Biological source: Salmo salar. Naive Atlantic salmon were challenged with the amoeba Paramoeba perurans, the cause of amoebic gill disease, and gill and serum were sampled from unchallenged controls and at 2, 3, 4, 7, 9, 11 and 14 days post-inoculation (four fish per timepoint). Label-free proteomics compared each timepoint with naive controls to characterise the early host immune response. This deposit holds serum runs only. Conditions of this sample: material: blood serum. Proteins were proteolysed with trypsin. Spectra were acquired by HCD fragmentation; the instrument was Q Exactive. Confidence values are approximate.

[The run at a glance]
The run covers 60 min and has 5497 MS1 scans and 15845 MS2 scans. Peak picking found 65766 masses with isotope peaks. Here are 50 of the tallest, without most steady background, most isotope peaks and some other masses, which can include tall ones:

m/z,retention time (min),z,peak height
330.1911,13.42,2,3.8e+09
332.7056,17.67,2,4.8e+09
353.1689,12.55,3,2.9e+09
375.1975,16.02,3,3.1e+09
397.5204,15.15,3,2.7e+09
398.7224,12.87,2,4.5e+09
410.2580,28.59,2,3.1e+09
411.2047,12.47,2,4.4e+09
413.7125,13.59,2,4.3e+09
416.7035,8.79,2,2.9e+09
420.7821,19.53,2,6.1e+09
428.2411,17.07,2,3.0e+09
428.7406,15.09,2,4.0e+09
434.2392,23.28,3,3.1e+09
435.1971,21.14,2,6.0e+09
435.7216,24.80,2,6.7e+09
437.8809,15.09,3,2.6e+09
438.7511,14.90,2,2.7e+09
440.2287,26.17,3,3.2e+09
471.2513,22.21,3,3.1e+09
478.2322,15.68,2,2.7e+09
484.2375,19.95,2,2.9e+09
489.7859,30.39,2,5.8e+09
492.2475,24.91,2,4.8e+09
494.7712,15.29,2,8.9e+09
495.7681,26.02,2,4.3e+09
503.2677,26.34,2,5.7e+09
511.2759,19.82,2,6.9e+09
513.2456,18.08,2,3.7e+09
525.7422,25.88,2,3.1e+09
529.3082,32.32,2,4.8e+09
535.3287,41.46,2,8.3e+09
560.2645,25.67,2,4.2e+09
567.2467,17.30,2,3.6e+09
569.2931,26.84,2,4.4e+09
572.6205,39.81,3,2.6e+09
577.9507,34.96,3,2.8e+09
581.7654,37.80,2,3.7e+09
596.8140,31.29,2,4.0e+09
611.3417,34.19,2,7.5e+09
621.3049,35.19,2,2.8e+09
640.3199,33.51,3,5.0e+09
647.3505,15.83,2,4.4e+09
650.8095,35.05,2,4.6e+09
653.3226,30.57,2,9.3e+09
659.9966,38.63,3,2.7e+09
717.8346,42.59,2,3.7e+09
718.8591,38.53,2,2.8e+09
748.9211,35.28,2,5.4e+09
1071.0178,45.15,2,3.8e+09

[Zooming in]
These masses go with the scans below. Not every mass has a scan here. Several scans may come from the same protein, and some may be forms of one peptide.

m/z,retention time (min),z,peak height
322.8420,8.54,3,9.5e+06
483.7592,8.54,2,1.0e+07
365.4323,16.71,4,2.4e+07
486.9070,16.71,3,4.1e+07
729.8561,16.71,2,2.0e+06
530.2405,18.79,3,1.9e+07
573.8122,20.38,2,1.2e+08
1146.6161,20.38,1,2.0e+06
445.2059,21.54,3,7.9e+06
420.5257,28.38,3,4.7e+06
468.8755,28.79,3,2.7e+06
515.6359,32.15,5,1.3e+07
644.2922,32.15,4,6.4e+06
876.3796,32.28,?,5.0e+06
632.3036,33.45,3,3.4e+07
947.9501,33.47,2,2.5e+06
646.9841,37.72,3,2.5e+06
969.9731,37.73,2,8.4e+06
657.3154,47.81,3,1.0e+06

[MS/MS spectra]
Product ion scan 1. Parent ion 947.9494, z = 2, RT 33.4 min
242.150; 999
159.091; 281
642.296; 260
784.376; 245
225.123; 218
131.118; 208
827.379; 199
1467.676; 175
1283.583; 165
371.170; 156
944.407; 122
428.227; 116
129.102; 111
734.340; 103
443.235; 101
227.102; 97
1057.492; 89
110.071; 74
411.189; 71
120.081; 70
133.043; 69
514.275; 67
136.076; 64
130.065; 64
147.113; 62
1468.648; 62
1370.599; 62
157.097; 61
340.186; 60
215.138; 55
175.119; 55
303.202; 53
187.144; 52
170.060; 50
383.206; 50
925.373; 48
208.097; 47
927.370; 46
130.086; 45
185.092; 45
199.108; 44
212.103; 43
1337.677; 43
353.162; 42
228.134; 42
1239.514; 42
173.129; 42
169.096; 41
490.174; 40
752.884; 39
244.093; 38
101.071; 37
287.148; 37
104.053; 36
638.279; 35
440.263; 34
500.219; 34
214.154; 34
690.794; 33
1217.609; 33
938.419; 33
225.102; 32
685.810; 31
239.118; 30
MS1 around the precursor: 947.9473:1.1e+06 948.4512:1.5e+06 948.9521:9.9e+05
Candidates, best first:
- IQWPSPELC(cam)PSC(cam)HGVK: 99%
Fragment ions:
242.150; 999 b2
159.091; 281 W immonium
642.296; 260 y11++
784.376; 245 y7
225.123; 218 b2-NH3
131.118; 208 ?
827.379; 199 y14++
1467.676; 175 y13
1283.583; 165 y11
371.170; 156 internal-WPS
944.407; 122 y8
428.227; 116 b3
129.102; 111 y1-H2O
734.340; 103 y13++
443.235; 101 ?
227.102; 97 internal-PE
1057.492; 89 y9
110.071; 74 H immonium
411.189; 71 internal-PSPE
120.081; 70 ?
133.043; 69 C(cam) immonium
514.275; 67 ?
136.076; 64 ?
130.065; 64 ?
147.113; 62 y1
1468.648; 62 ?
1370.599; 62 ?
157.097; 61 internal-GV
340.186; 60 internal-PEL
215.138; 55 ?
175.119; 55 ?
303.202; 53 y3
187.144; 52 ?
170.060; 50 ?
383.206; 50 ?
925.373; 48 ?
208.097; 47 ?
927.370; 46 y8-NH3
130.086; 45 y1-NH3
185.092; 45 internal-PS
199.108; 44 internal-PE-CO
212.103; 43 ?
1337.677; 43 ?
353.162; 42 internal-WPS-H2O
228.134; 42 ?
1239.514; 42 ?
173.129; 42 ?
169.096; 41 ?
490.174; 40 ?
752.884; 39 ?
244.093; 38 ?
101.071; 37 Q immonium
287.148; 37 ?
104.053; 36 ?
638.279; 35 ?
440.263; 34 y4
500.219; 34 internal-PELC(cam)
214.154; 34 a2
690.794; 33 ?
1217.609; 33 ?
938.419; 33 ?
225.102; 32 ?
685.810; 31 y12++
239.118; 30 ?

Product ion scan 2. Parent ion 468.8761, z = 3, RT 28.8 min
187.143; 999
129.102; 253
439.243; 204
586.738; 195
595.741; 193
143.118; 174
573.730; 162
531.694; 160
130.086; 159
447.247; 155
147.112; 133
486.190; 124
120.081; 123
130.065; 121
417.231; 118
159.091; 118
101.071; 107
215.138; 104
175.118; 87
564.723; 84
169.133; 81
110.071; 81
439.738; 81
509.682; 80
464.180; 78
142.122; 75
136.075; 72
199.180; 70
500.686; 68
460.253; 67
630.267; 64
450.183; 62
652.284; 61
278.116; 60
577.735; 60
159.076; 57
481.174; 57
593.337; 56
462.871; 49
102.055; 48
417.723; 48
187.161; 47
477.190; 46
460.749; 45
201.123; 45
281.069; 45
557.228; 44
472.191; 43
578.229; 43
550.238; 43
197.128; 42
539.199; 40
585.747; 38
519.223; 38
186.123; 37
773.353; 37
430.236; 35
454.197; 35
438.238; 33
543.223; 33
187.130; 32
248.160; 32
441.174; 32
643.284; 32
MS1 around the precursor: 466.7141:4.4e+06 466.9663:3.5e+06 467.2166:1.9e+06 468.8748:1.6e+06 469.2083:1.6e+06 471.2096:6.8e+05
Candidates, best first:
- TIIC(cam)TASGEWTK + a calcium ion in place of two protons (+37.947 Da) (site open): 40%
Fragment ions:
187.143; 999 a2
129.102; 253 y1-H2O
439.243; 204 ?
586.738; 195 y10-H2O++
595.741; 193 y10++
143.118; 174 ?
573.730; 162 ?
531.694; 160 ?
130.086; 159 y1-NH3
447.247; 155 ?
147.112; 133 y1
486.190; 124 ?
120.081; 123 ?
130.065; 121 ?
417.231; 118 ?
159.091; 118 W immonium
101.071; 107 ?
215.138; 104 b2
175.118; 87 ?
564.723; 84 ?
169.133; 81 ?
110.071; 81 ?
439.738; 81 ?
509.682; 80 ?
464.180; 78 ?
142.122; 75 ?
136.075; 72 ?
199.180; 70 ?
500.686; 68 ?
460.253; 67 ?
630.267; 64 ?
450.183; 62 y8-H2O++
652.284; 61 y11++
278.116; 60 ?
577.735; 60 ?
159.076; 57 ?
481.174; 57 ?
593.337; 56 ?
462.871; 49 precursor-H2O+++
102.055; 48 ?
417.723; 48 ?
187.161; 47 ?
477.190; 46 ?
460.749; 45 ?
201.123; 45 ?
281.069; 45 ?
557.228; 44 ?
472.191; 43 ?
578.229; 43 ?
550.238; 43 ?
197.128; 42 b2-H2O
539.199; 40 y9++
585.747; 38 ?
519.223; 38 ?
186.123; 37 ?
773.353; 37 ?
430.236; 35 ?
454.197; 35 ?
438.238; 33 ?
543.223; 33 ?
187.130; 32 ?
248.160; 32 y2
441.174; 32 ?
643.284; 32 y11-H2O++

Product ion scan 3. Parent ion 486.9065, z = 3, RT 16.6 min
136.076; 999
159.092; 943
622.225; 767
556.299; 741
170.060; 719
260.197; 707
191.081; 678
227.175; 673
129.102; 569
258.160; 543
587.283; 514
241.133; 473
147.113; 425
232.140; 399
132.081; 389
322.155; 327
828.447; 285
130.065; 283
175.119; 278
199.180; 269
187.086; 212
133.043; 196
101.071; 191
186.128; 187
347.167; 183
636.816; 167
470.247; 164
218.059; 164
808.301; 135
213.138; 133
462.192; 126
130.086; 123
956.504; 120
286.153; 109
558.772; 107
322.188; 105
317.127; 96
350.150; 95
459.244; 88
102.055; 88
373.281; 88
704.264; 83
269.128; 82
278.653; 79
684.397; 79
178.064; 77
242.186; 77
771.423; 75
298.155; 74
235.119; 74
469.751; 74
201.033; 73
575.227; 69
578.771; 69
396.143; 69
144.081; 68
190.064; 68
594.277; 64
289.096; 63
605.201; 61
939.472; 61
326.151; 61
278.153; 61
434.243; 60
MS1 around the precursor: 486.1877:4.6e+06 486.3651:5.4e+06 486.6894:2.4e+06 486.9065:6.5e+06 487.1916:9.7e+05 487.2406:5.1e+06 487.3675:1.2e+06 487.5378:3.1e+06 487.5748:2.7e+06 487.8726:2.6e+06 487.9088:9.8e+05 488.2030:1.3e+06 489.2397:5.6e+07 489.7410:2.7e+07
Candidates, best first:
- WVGC(cam)QGSKPHFR: 99%
Fragment ions:
136.076; 999 ?
159.092; 943 W immonium
622.225; 767 ?
556.299; 741 y4
170.060; 719 ?
260.197; 707 ?
191.081; 678 ?
227.175; 673 ?
129.102; 569 ?
258.160; 543 a2
587.283; 514 y10++
241.133; 473 ?
147.113; 425 ?
232.140; 399 ?
132.081; 389 ?
322.155; 327 ?
828.447; 285 y7
130.065; 283 ?
175.119; 278 y1
199.180; 269 ?
187.086; 212 ?
133.043; 196 C(cam) immonium
101.071; 191 Q immonium
186.128; 187 ?
347.167; 183 ?
636.816; 167 y11++
470.247; 164 y8-NH3++
218.059; 164 ?
808.301; 135 ?
213.138; 133 ?
462.192; 126 ?
130.086; 123 ?
956.504; 120 y8
286.153; 109 b2
558.772; 107 y9++
322.188; 105 y2
317.127; 96 internal-VGC(cam)
350.150; 95 ?
459.244; 88 y3
102.055; 88 ?
373.281; 88 ?
704.264; 83 ?
269.128; 82 ?
278.653; 79 y4++
684.397; 79 y5
178.064; 77 ?
242.186; 77 ?
771.423; 75 y6
298.155; 74 ?
235.119; 74 ?
469.751; 74 y8-H2O++
201.033; 73 ?
575.227; 69 ?
578.771; 69 y10-NH3++
396.143; 69 ?
144.081; 68 ?
190.064; 68 ?
594.277; 64 ?
289.096; 63 ?
605.201; 61 ?
939.472; 61 y8-NH3
326.151; 61 ?
278.153; 61 ?
434.243; 60 ?
Likely co-fragmented peptide: YWC(cam)DDGR, 2+, precursor 486.19. Ions: y2 232.140, y3 347.167, b2 350.150, y4 462.192, y5 622.225, y6 808.301

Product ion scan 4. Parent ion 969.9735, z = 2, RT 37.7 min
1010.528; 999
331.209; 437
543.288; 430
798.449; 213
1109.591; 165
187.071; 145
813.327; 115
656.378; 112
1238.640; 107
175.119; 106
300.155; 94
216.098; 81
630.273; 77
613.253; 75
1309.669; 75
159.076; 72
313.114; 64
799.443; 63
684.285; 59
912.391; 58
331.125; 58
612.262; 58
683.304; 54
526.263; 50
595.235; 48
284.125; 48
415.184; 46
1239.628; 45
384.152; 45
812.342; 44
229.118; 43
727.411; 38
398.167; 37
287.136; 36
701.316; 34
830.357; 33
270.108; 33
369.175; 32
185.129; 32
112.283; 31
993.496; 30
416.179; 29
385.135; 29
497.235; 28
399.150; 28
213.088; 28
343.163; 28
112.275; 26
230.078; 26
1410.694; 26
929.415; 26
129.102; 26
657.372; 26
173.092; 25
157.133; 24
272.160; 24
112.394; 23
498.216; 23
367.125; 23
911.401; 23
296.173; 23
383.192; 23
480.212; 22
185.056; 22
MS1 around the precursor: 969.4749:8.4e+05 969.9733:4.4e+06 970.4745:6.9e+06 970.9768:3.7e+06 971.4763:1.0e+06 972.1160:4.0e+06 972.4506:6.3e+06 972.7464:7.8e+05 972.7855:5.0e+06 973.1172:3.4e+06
Candidates, best first:
- DALDNTAEVPDAALPDGVR: 99%
Fragment ions:
1010.528; 999 y10
331.209; 437 y3
543.288; 430 y5
798.449; 213 y8
1109.591; 165 y11
187.071; 145 b2
813.327; 115 b8-NH3
656.378; 112 y6
1238.640; 107 y12
175.119; 106 y1
300.155; 94 b3
216.098; 81 internal-NT
630.273; 77 b6
613.253; 75 b6-NH3
1309.669; 75 y13
159.076; 72 a2
313.114; 64 internal-DNT-H2O
799.443; 63 ?
684.285; 59 b7-NH3
912.391; 58 b9-NH3
331.125; 58 internal-DNT
612.262; 58 b6-H2O
683.304; 54 b7-H2O
526.263; 50 y5-NH3
595.235; 48 ?
284.125; 48 internal-PDA
415.184; 46 b4
1239.628; 45 ?
384.152; 45 ?
812.342; 44 b8-H2O
229.118; 43 internal-LD
727.411; 38 y7
398.167; 37 ?
287.136; 36 internal-NTA
701.316; 34 b7
830.357; 33 b8
270.108; 33 internal-PDG
369.175; 32 internal-PDGV
185.129; 32 internal-AL
112.283; 31 ?
993.496; 30 y10-NH3
416.179; 29 internal-NTAE
385.135; 29 ?
497.235; 28 ?
399.150; 28 ?
213.088; 28 internal-PD
343.163; 28 internal-LDN
112.275; 26 ?
230.078; 26 internal-DN
1410.694; 26 ?
929.415; 26 b9
129.102; 26 ?
657.372; 26 ?
173.092; 25 internal-TA
157.133; 24 internal-AL-CO
272.160; 24 a3
112.394; 23 ?
498.216; 23 ?
367.125; 23 ?
911.401; 23 b9-H2O
296.173; 23 ?
383.192; 23 internal-VPDA
480.212; 22 ?
185.056; 22 ?

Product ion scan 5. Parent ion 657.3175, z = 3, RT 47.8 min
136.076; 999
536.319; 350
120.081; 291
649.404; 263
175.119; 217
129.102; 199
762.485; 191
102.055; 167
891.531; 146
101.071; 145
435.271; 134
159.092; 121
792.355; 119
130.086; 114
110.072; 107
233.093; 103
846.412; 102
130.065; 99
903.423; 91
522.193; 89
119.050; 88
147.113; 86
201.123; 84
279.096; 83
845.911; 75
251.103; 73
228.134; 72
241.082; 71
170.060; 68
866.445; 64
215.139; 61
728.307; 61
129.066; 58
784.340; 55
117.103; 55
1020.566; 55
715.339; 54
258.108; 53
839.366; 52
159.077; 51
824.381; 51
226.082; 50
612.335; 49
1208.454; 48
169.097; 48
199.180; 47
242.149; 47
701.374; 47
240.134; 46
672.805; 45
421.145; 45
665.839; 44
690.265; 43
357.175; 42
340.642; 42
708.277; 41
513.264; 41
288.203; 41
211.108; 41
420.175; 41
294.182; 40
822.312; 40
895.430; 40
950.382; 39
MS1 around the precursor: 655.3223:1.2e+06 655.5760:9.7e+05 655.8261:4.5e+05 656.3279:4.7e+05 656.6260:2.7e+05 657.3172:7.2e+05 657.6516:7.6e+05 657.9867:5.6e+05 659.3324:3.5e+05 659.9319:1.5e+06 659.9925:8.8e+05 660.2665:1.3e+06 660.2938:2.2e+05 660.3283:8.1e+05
Candidates, best first:
- N(-nh3)GEHTWNQEELLTFLR: 70%
Fragment ions:
136.076; 999 ?
536.319; 350 y4
120.081; 291 F immonium
649.404; 263 y5
175.119; 217 y1
129.102; 199 ?
762.485; 191 y6
102.055; 167 E immonium
891.531; 146 y7
101.071; 145 Q immonium
435.271; 134 y3
159.092; 121 W immonium
792.355; 119 ?
130.086; 114 ?
110.072; 107 H immonium
233.093; 103 ?
846.412; 102 ?
130.065; 99 ?
903.423; 91 ?
522.193; 89 b5
119.050; 88 ?
147.113; 86 ?
201.123; 84 ?
279.096; 83 ?
845.911; 75 ?
251.103; 73 ?
228.134; 72 ?
241.082; 71 ?
170.060; 68 ?
866.445; 64 ?
215.139; 61 ?
728.307; 61 ?
129.066; 58 ?
784.340; 55 ?
117.103; 55 ?
1020.566; 55 y8
715.339; 54 ?
258.108; 53 ?
839.366; 52 ?
159.077; 51 ?
824.381; 51 ?
226.082; 50 ?
612.335; 49 ?
1208.454; 48 b10
169.097; 48 ?
199.180; 47 ?
242.149; 47 ?
701.374; 47 ?
240.134; 46 ?
672.805; 45 ?
421.145; 45 b4
665.839; 44 ?
690.265; 43 b6-H2O
357.175; 42 ?
340.642; 42 ?
708.277; 41 b6
513.264; 41 ?
288.203; 41 y2
211.108; 41 ?
420.175; 41 ?
294.182; 40 ?
822.312; 40 b7
895.430; 40 ?
950.382; 39 b8

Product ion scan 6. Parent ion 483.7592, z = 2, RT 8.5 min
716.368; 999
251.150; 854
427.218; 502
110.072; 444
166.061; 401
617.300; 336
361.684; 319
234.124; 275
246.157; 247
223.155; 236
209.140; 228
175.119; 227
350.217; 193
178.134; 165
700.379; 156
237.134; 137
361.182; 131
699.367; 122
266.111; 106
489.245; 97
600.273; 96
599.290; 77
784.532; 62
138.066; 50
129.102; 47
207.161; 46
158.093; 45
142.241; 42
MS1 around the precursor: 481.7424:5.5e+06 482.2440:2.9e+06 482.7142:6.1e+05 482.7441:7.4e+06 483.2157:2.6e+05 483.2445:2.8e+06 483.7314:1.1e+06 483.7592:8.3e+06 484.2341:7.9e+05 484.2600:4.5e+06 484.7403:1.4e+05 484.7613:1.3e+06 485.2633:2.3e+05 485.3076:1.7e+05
Candidates, best first:
- LHVQNEAR: 99%
Fragment ions:
716.368; 999 y6
251.150; 854 b2
427.218; 502 y7++
110.072; 444 H immonium
166.061; 401 ?
617.300; 336 y5
361.684; 319 ?
234.124; 275 ?
246.157; 247 y2
223.155; 236 a2
209.140; 228 internal-HV-CO
175.119; 227 y1
350.217; 193 b3
178.134; 165 ?
700.379; 156 ?
237.134; 137 internal-HV
361.182; 131 b6++
699.367; 122 ?
266.111; 106 ?
489.245; 97 y4
600.273; 96 y5-NH3
599.290; 77 y5-H2O
784.532; 62 ?
138.066; 50 ?
129.102; 47 ?
207.161; 46 ?
158.093; 45 y1-NH3
142.241; 42 ?

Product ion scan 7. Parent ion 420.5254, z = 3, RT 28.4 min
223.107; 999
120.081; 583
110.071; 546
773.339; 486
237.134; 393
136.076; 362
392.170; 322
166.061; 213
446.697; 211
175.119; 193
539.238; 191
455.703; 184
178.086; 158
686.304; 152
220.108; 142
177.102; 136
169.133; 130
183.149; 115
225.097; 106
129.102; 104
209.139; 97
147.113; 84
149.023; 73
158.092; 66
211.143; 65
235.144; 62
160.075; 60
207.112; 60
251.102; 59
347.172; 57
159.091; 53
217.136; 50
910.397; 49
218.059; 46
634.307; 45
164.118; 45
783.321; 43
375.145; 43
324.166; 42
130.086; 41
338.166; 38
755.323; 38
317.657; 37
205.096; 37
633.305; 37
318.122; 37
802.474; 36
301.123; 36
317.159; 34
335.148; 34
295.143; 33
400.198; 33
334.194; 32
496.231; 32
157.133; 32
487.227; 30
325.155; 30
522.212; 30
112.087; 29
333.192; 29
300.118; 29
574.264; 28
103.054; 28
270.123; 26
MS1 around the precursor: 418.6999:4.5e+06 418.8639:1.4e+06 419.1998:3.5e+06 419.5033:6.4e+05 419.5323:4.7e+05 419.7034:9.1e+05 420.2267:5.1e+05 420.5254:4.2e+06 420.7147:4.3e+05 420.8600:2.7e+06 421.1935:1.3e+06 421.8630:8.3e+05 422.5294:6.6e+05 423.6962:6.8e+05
Candidates, best first:
- SYVHSFFGC(cam)R: 99%
Fragment ions:
223.107; 999 a2
120.081; 583 F immonium
110.071; 546 H immonium
773.339; 486 y6
237.134; 393 internal-VH
136.076; 362 Y immonium
392.170; 322 y3
166.061; 213 ?
446.697; 211 y7-H2O++
175.119; 193 y1
539.238; 191 y4
455.703; 184 y7++
178.086; 158 ?
686.304; 152 y5
220.108; 142 ?
177.102; 136 internal-FG-CO
169.133; 130 ?
183.149; 115 ?
225.097; 106 internal-HS
129.102; 104 ?
209.139; 97 internal-VH-CO
147.113; 84 ?
149.023; 73 ?
158.092; 66 y1-NH3
211.143; 65 ?
235.144; 62 ?
160.075; 60 ?
207.112; 60 ?
251.102; 59 b2
347.172; 57 ?
159.091; 53 ?
217.136; 50 ?
910.397; 49 y7
218.059; 46 internal-GC(cam)
634.307; 45 ?
164.118; 45 ?
783.321; 43 ?
375.145; 43 y3-NH3
324.166; 42 internal-VHS
130.086; 41 ?
338.166; 38 ?
755.323; 38 y6-H2O
317.657; 37 ?
205.096; 37 internal-FG
633.305; 37 ?
318.122; 37 y2-NH3
802.474; 36 ?
301.123; 36 ?
317.159; 34 ?
335.148; 34 y2
295.143; 33 internal-FF
400.198; 33 internal-YVH
334.194; 32 ?
496.231; 32 y8-H2O++
157.133; 32 ?
487.227; 30 b4
325.155; 30 ?
522.212; 30 y4-NH3
112.087; 29 R-NH3 immonium
333.192; 29 ?
300.118; 29 ?
574.264; 28 b5
103.054; 28 ?
270.123; 26 y4++

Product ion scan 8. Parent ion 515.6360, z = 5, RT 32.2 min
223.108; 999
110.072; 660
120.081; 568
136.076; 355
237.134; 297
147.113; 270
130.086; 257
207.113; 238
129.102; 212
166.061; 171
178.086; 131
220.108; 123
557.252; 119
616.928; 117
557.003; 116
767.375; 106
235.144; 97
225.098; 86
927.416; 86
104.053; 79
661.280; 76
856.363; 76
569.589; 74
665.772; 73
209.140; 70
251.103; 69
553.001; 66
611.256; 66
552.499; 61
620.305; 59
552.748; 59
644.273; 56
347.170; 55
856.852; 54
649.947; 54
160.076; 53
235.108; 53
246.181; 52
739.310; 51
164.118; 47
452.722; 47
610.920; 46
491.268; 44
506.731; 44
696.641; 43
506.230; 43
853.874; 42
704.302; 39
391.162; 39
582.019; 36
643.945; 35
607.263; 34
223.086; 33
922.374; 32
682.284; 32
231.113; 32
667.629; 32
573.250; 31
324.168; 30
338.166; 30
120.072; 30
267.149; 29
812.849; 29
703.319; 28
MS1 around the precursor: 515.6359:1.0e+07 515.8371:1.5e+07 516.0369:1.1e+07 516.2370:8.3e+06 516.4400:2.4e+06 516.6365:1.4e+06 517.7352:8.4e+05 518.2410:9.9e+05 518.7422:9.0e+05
Candidates, best first:
- SYVHSFFGC(cam)RPC(cam)ATHFENMVK: 99%
Fragment ions:
223.108; 999 a2
110.072; 660 H immonium
120.081; 568 F immonium
136.076; 355 Y immonium
237.134; 297 internal-VH
147.113; 270 y1
130.086; 257 y1-NH3
207.113; 238 internal-SF-CO
129.102; 212 y1-H2O
166.061; 171 ?
178.086; 131 ?
220.108; 123 ?
557.252; 119 ?
616.928; 117 ?
557.003; 116 ?
767.375; 106 y6
235.144; 97 ?
225.098; 86 internal-HS
927.416; 86 y15++
104.053; 79 M immonium
661.280; 76 b11-NH3++
856.363; 76 ?
569.589; 74 y14+++
665.772; 73 ?
209.140; 70 internal-VH-CO
251.103; 69 b2
553.001; 66 ?
611.256; 66 ?
552.499; 61 ?
620.305; 59 y5
552.748; 59 ?
644.273; 56 ?
347.170; 55 ?
856.852; 54 ?
649.947; 54 ?
160.076; 53 ?
235.108; 53 internal-SF
246.181; 52 y2
739.310; 51 ?
164.118; 47 ?
452.722; 47 y7++
610.920; 46 ?
491.268; 44 y4
506.731; 44 ?
696.641; 43 y17+++
506.230; 43 ?
853.874; 42 y14++
704.302; 39 ?
391.162; 39 internal-FEN
582.019; 36 ?
643.945; 35 ?
607.263; 34 ?
223.086; 33 ?
922.374; 32 ?
682.284; 32 ?
231.113; 32 ?
667.629; 32 y16+++
573.250; 31 ?
324.168; 30 internal-VHS
338.166; 30 ?
120.072; 30 ?
267.149; 29 ?
812.849; 29 ?
703.319; 28 b6-H2O

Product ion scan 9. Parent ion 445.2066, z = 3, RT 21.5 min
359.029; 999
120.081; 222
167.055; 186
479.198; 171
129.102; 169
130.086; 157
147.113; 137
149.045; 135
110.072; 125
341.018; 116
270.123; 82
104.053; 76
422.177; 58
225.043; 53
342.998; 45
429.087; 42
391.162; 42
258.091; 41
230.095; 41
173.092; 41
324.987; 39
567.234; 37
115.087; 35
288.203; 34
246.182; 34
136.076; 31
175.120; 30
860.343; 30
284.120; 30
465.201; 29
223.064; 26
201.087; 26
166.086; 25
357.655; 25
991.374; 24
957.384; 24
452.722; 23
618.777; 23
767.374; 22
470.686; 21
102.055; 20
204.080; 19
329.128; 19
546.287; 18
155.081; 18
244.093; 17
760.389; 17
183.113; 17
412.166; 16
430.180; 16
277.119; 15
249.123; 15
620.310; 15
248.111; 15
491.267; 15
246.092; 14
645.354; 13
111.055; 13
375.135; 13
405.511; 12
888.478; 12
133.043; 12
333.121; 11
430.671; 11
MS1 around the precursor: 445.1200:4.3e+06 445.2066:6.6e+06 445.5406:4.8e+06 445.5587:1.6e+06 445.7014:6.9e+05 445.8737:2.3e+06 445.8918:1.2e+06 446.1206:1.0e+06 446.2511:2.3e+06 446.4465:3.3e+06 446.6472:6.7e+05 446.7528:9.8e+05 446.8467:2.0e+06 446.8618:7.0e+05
Relative to scan 8, this peptide measures about 1240.55 Da lighter. Shared peaks include that scan's y1, y2, y4, y5, y6 and y7++.
Candidates, best first:
- PC(cam)ATHFENMVK: 99%
Fragment ions:
359.029; 999 ?
120.081; 222 F immonium
167.055; 186 ?
479.198; 171 b8++
129.102; 169 y1-H2O
130.086; 157 y1-NH3
147.113; 137 y1
149.045; 135 ?
110.072; 125 H immonium
341.018; 116 ?
270.123; 82 ?
104.053; 76 M immonium
422.177; 58 b7++
225.043; 53 ?
342.998; 45 ?
429.087; 42 ?
391.162; 42 internal-FEN
258.091; 41 b2
230.095; 41 a2
173.092; 41 ?
324.987; 39 ?
567.234; 37 b5
115.087; 35 ?
288.203; 34 ?
246.182; 34 y2
136.076; 31 ?
175.120; 30 ?
860.343; 30 ?
284.120; 30 b5++
465.201; 29 ?
223.064; 26 ?
201.087; 26 ?
166.086; 25 ?
357.655; 25 b6++
991.374; 24 ?
957.384; 24 b8
452.722; 23 y7++
618.777; 23 y10++
767.374; 22 y6
470.686; 21 b8-NH3++
102.055; 20 E immonium
204.080; 19 ?
329.128; 19 b3
546.287; 18 ?
155.081; 18 ?
244.093; 17 ?
760.389; 17 ?
183.113; 17 ?
412.166; 16 b4-H2O
430.180; 16 b4
277.119; 15 ?
249.123; 15 ?
620.310; 15 y5
248.111; 15 ?
491.267; 15 y4
246.092; 14 ?
645.354; 13 ?
111.055; 13 ?
375.135; 13 internal-ENM
405.511; 12 ?
888.478; 12 ?
133.043; 12 C(cam) immonium
333.121; 11 internal-C(cam)AT
430.671; 11 ?

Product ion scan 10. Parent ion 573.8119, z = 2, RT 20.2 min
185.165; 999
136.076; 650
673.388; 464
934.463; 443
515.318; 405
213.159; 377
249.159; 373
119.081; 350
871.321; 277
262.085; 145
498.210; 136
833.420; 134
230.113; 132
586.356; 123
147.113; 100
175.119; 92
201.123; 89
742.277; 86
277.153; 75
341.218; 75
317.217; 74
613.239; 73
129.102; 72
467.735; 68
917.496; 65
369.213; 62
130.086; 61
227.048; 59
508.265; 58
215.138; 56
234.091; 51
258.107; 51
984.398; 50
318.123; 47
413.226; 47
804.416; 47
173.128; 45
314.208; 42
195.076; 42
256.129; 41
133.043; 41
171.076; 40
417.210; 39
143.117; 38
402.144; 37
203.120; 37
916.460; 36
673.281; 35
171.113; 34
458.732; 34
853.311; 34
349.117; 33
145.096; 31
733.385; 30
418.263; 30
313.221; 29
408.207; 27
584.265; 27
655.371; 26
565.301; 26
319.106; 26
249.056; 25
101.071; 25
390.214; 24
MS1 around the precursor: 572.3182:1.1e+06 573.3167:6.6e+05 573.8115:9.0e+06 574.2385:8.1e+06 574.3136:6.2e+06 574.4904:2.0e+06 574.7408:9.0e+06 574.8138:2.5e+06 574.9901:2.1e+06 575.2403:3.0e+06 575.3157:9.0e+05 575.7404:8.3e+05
Candidates, best first:
- LVTC(cam)SAPTGIK: 99%
Fragment ions:
185.165; 999 a2
136.076; 650 ?
673.388; 464 y7
934.463; 443 y9
515.318; 405 y5
213.159; 377 b2
249.159; 373 y5-H2O++
119.081; 350 ?
871.321; 277 ?
262.085; 145 internal-TC(cam)
498.210; 136 ?
833.420; 134 y8
230.113; 132 ?
586.356; 123 y6
147.113; 100 y1
175.119; 92 ?
201.123; 89 internal-VT
742.277; 86 ?
277.153; 75 ?
341.218; 75 ?
317.217; 74 y3
613.239; 73 ?
129.102; 72 y1-H2O
467.735; 68 y9++
917.496; 65 ?
369.213; 62 internal-PTGI
130.086; 61 y1-NH3
227.048; 59 ?
508.265; 58 y10-H2O++
215.138; 56 ?
234.091; 51 internal-TC(cam)-CO
258.107; 51 ?
984.398; 50 ?
318.123; 47 ?
413.226; 47 ?
804.416; 47 ?
173.128; 45 internal-VT-CO
314.208; 42 b3
195.076; 42 ?
256.129; 41 internal-SAP
133.043; 41 C(cam) immonium
171.076; 40 ?
417.210; 39 y8++
143.117; 38 internal-GI-CO
402.144; 37 ?
203.120; 37 ?
916.460; 36 y9-H2O
673.281; 35 ?
171.113; 34 internal-GI
458.732; 34 y9-H2O++
853.311; 34 ?
349.117; 33 internal-TC(cam)S
145.096; 31 ?
733.385; 30 ?
418.263; 30 y4
313.221; 29 ?
408.207; 27 y8-H2O++
584.265; 27 ?
655.371; 26 y7-H2O
565.301; 26 precursor-NH3++
319.106; 26 internal-C(cam)SA
249.056; 25 ?
101.071; 25 ?
390.214; 24 ?
Likely co-fragmented peptide: YLEEDYC(cam)R, 2+, precursor 574.24. Ions: y1 175.119, b2 277.153, y3 498.210, y4 613.239, y5 742.277, y6 871.321

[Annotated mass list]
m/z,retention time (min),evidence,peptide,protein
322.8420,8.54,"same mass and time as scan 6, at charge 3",LHVQNEAR,Sulfhydryl oxidase (A0A1S3PBL0)
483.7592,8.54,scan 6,LHVQNEAR,Sulfhydryl oxidase (A0A1S3PBL0)
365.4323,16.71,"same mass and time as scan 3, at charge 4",WVGC(cam)QGSKPHFR,Sulfhydryl oxidase (A0A1S3PBL0)
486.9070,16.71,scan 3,WVGC(cam)QGSKPHFR,Sulfhydryl oxidase (A0A1S3PBL0)
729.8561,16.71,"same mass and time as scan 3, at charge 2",WVGC(cam)QGSKPHFR,Sulfhydryl oxidase (A0A1S3PBL0)
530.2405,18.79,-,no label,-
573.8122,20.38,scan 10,LVTC(cam)SAPTGIK,APOH
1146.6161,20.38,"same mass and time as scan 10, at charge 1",LVTC(cam)SAPTGIK,APOH
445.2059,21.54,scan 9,PC(cam)ATHFENMVK,Sulfhydryl oxidase (A0A1S3PBL0)
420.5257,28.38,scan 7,SYVHSFFGC(cam)R,Sulfhydryl oxidase (A0A1S3PBL0)
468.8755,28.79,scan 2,"TIIC(cam)TASGEWTK, carrying a calcium ion in place of two protons (+37.947 Da) at an undetermined site (only a guess)","APOH, if the peptide is right"
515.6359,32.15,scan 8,SYVHSFFGC(cam)RPC(cam)ATHFENMVK,Sulfhydryl oxidase (A0A1S3PBL0)
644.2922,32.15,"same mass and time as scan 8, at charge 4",SYVHSFFGC(cam)RPC(cam)ATHFENMVK,Sulfhydryl oxidase (A0A1S3PBL0)
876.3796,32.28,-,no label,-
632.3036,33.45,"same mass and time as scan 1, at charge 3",IQWPSPELC(cam)PSC(cam)HGVK,Sulfhydryl oxidase (A0A1S3PBL0)
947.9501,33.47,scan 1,IQWPSPELC(cam)PSC(cam)HGVK,Sulfhydryl oxidase (A0A1S3PBL0)
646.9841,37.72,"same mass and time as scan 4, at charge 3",DALDNTAEVPDAALPDGVR,Sulfhydryl oxidase (A0A1S3PBL0)
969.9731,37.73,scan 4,DALDNTAEVPDAALPDGVR,Sulfhydryl oxidase (A0A1S3PBL0)
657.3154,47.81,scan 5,N(-nh3)GEHTWNQEELLTFLR (uncertain),"Sulfhydryl oxidase (A0A1S3PBL0), if the peptide is right"

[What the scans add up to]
- Scans 1, 3, 4, 6, 7, 8 and 9: 7 peptides of Sulfhydryl oxidase (LOC106584316, A0A1S3PBL0). These scans cover residues 259-266, 383-413, 447-467 and 507-522 of its 812 residues. Scan 5 may belong here too.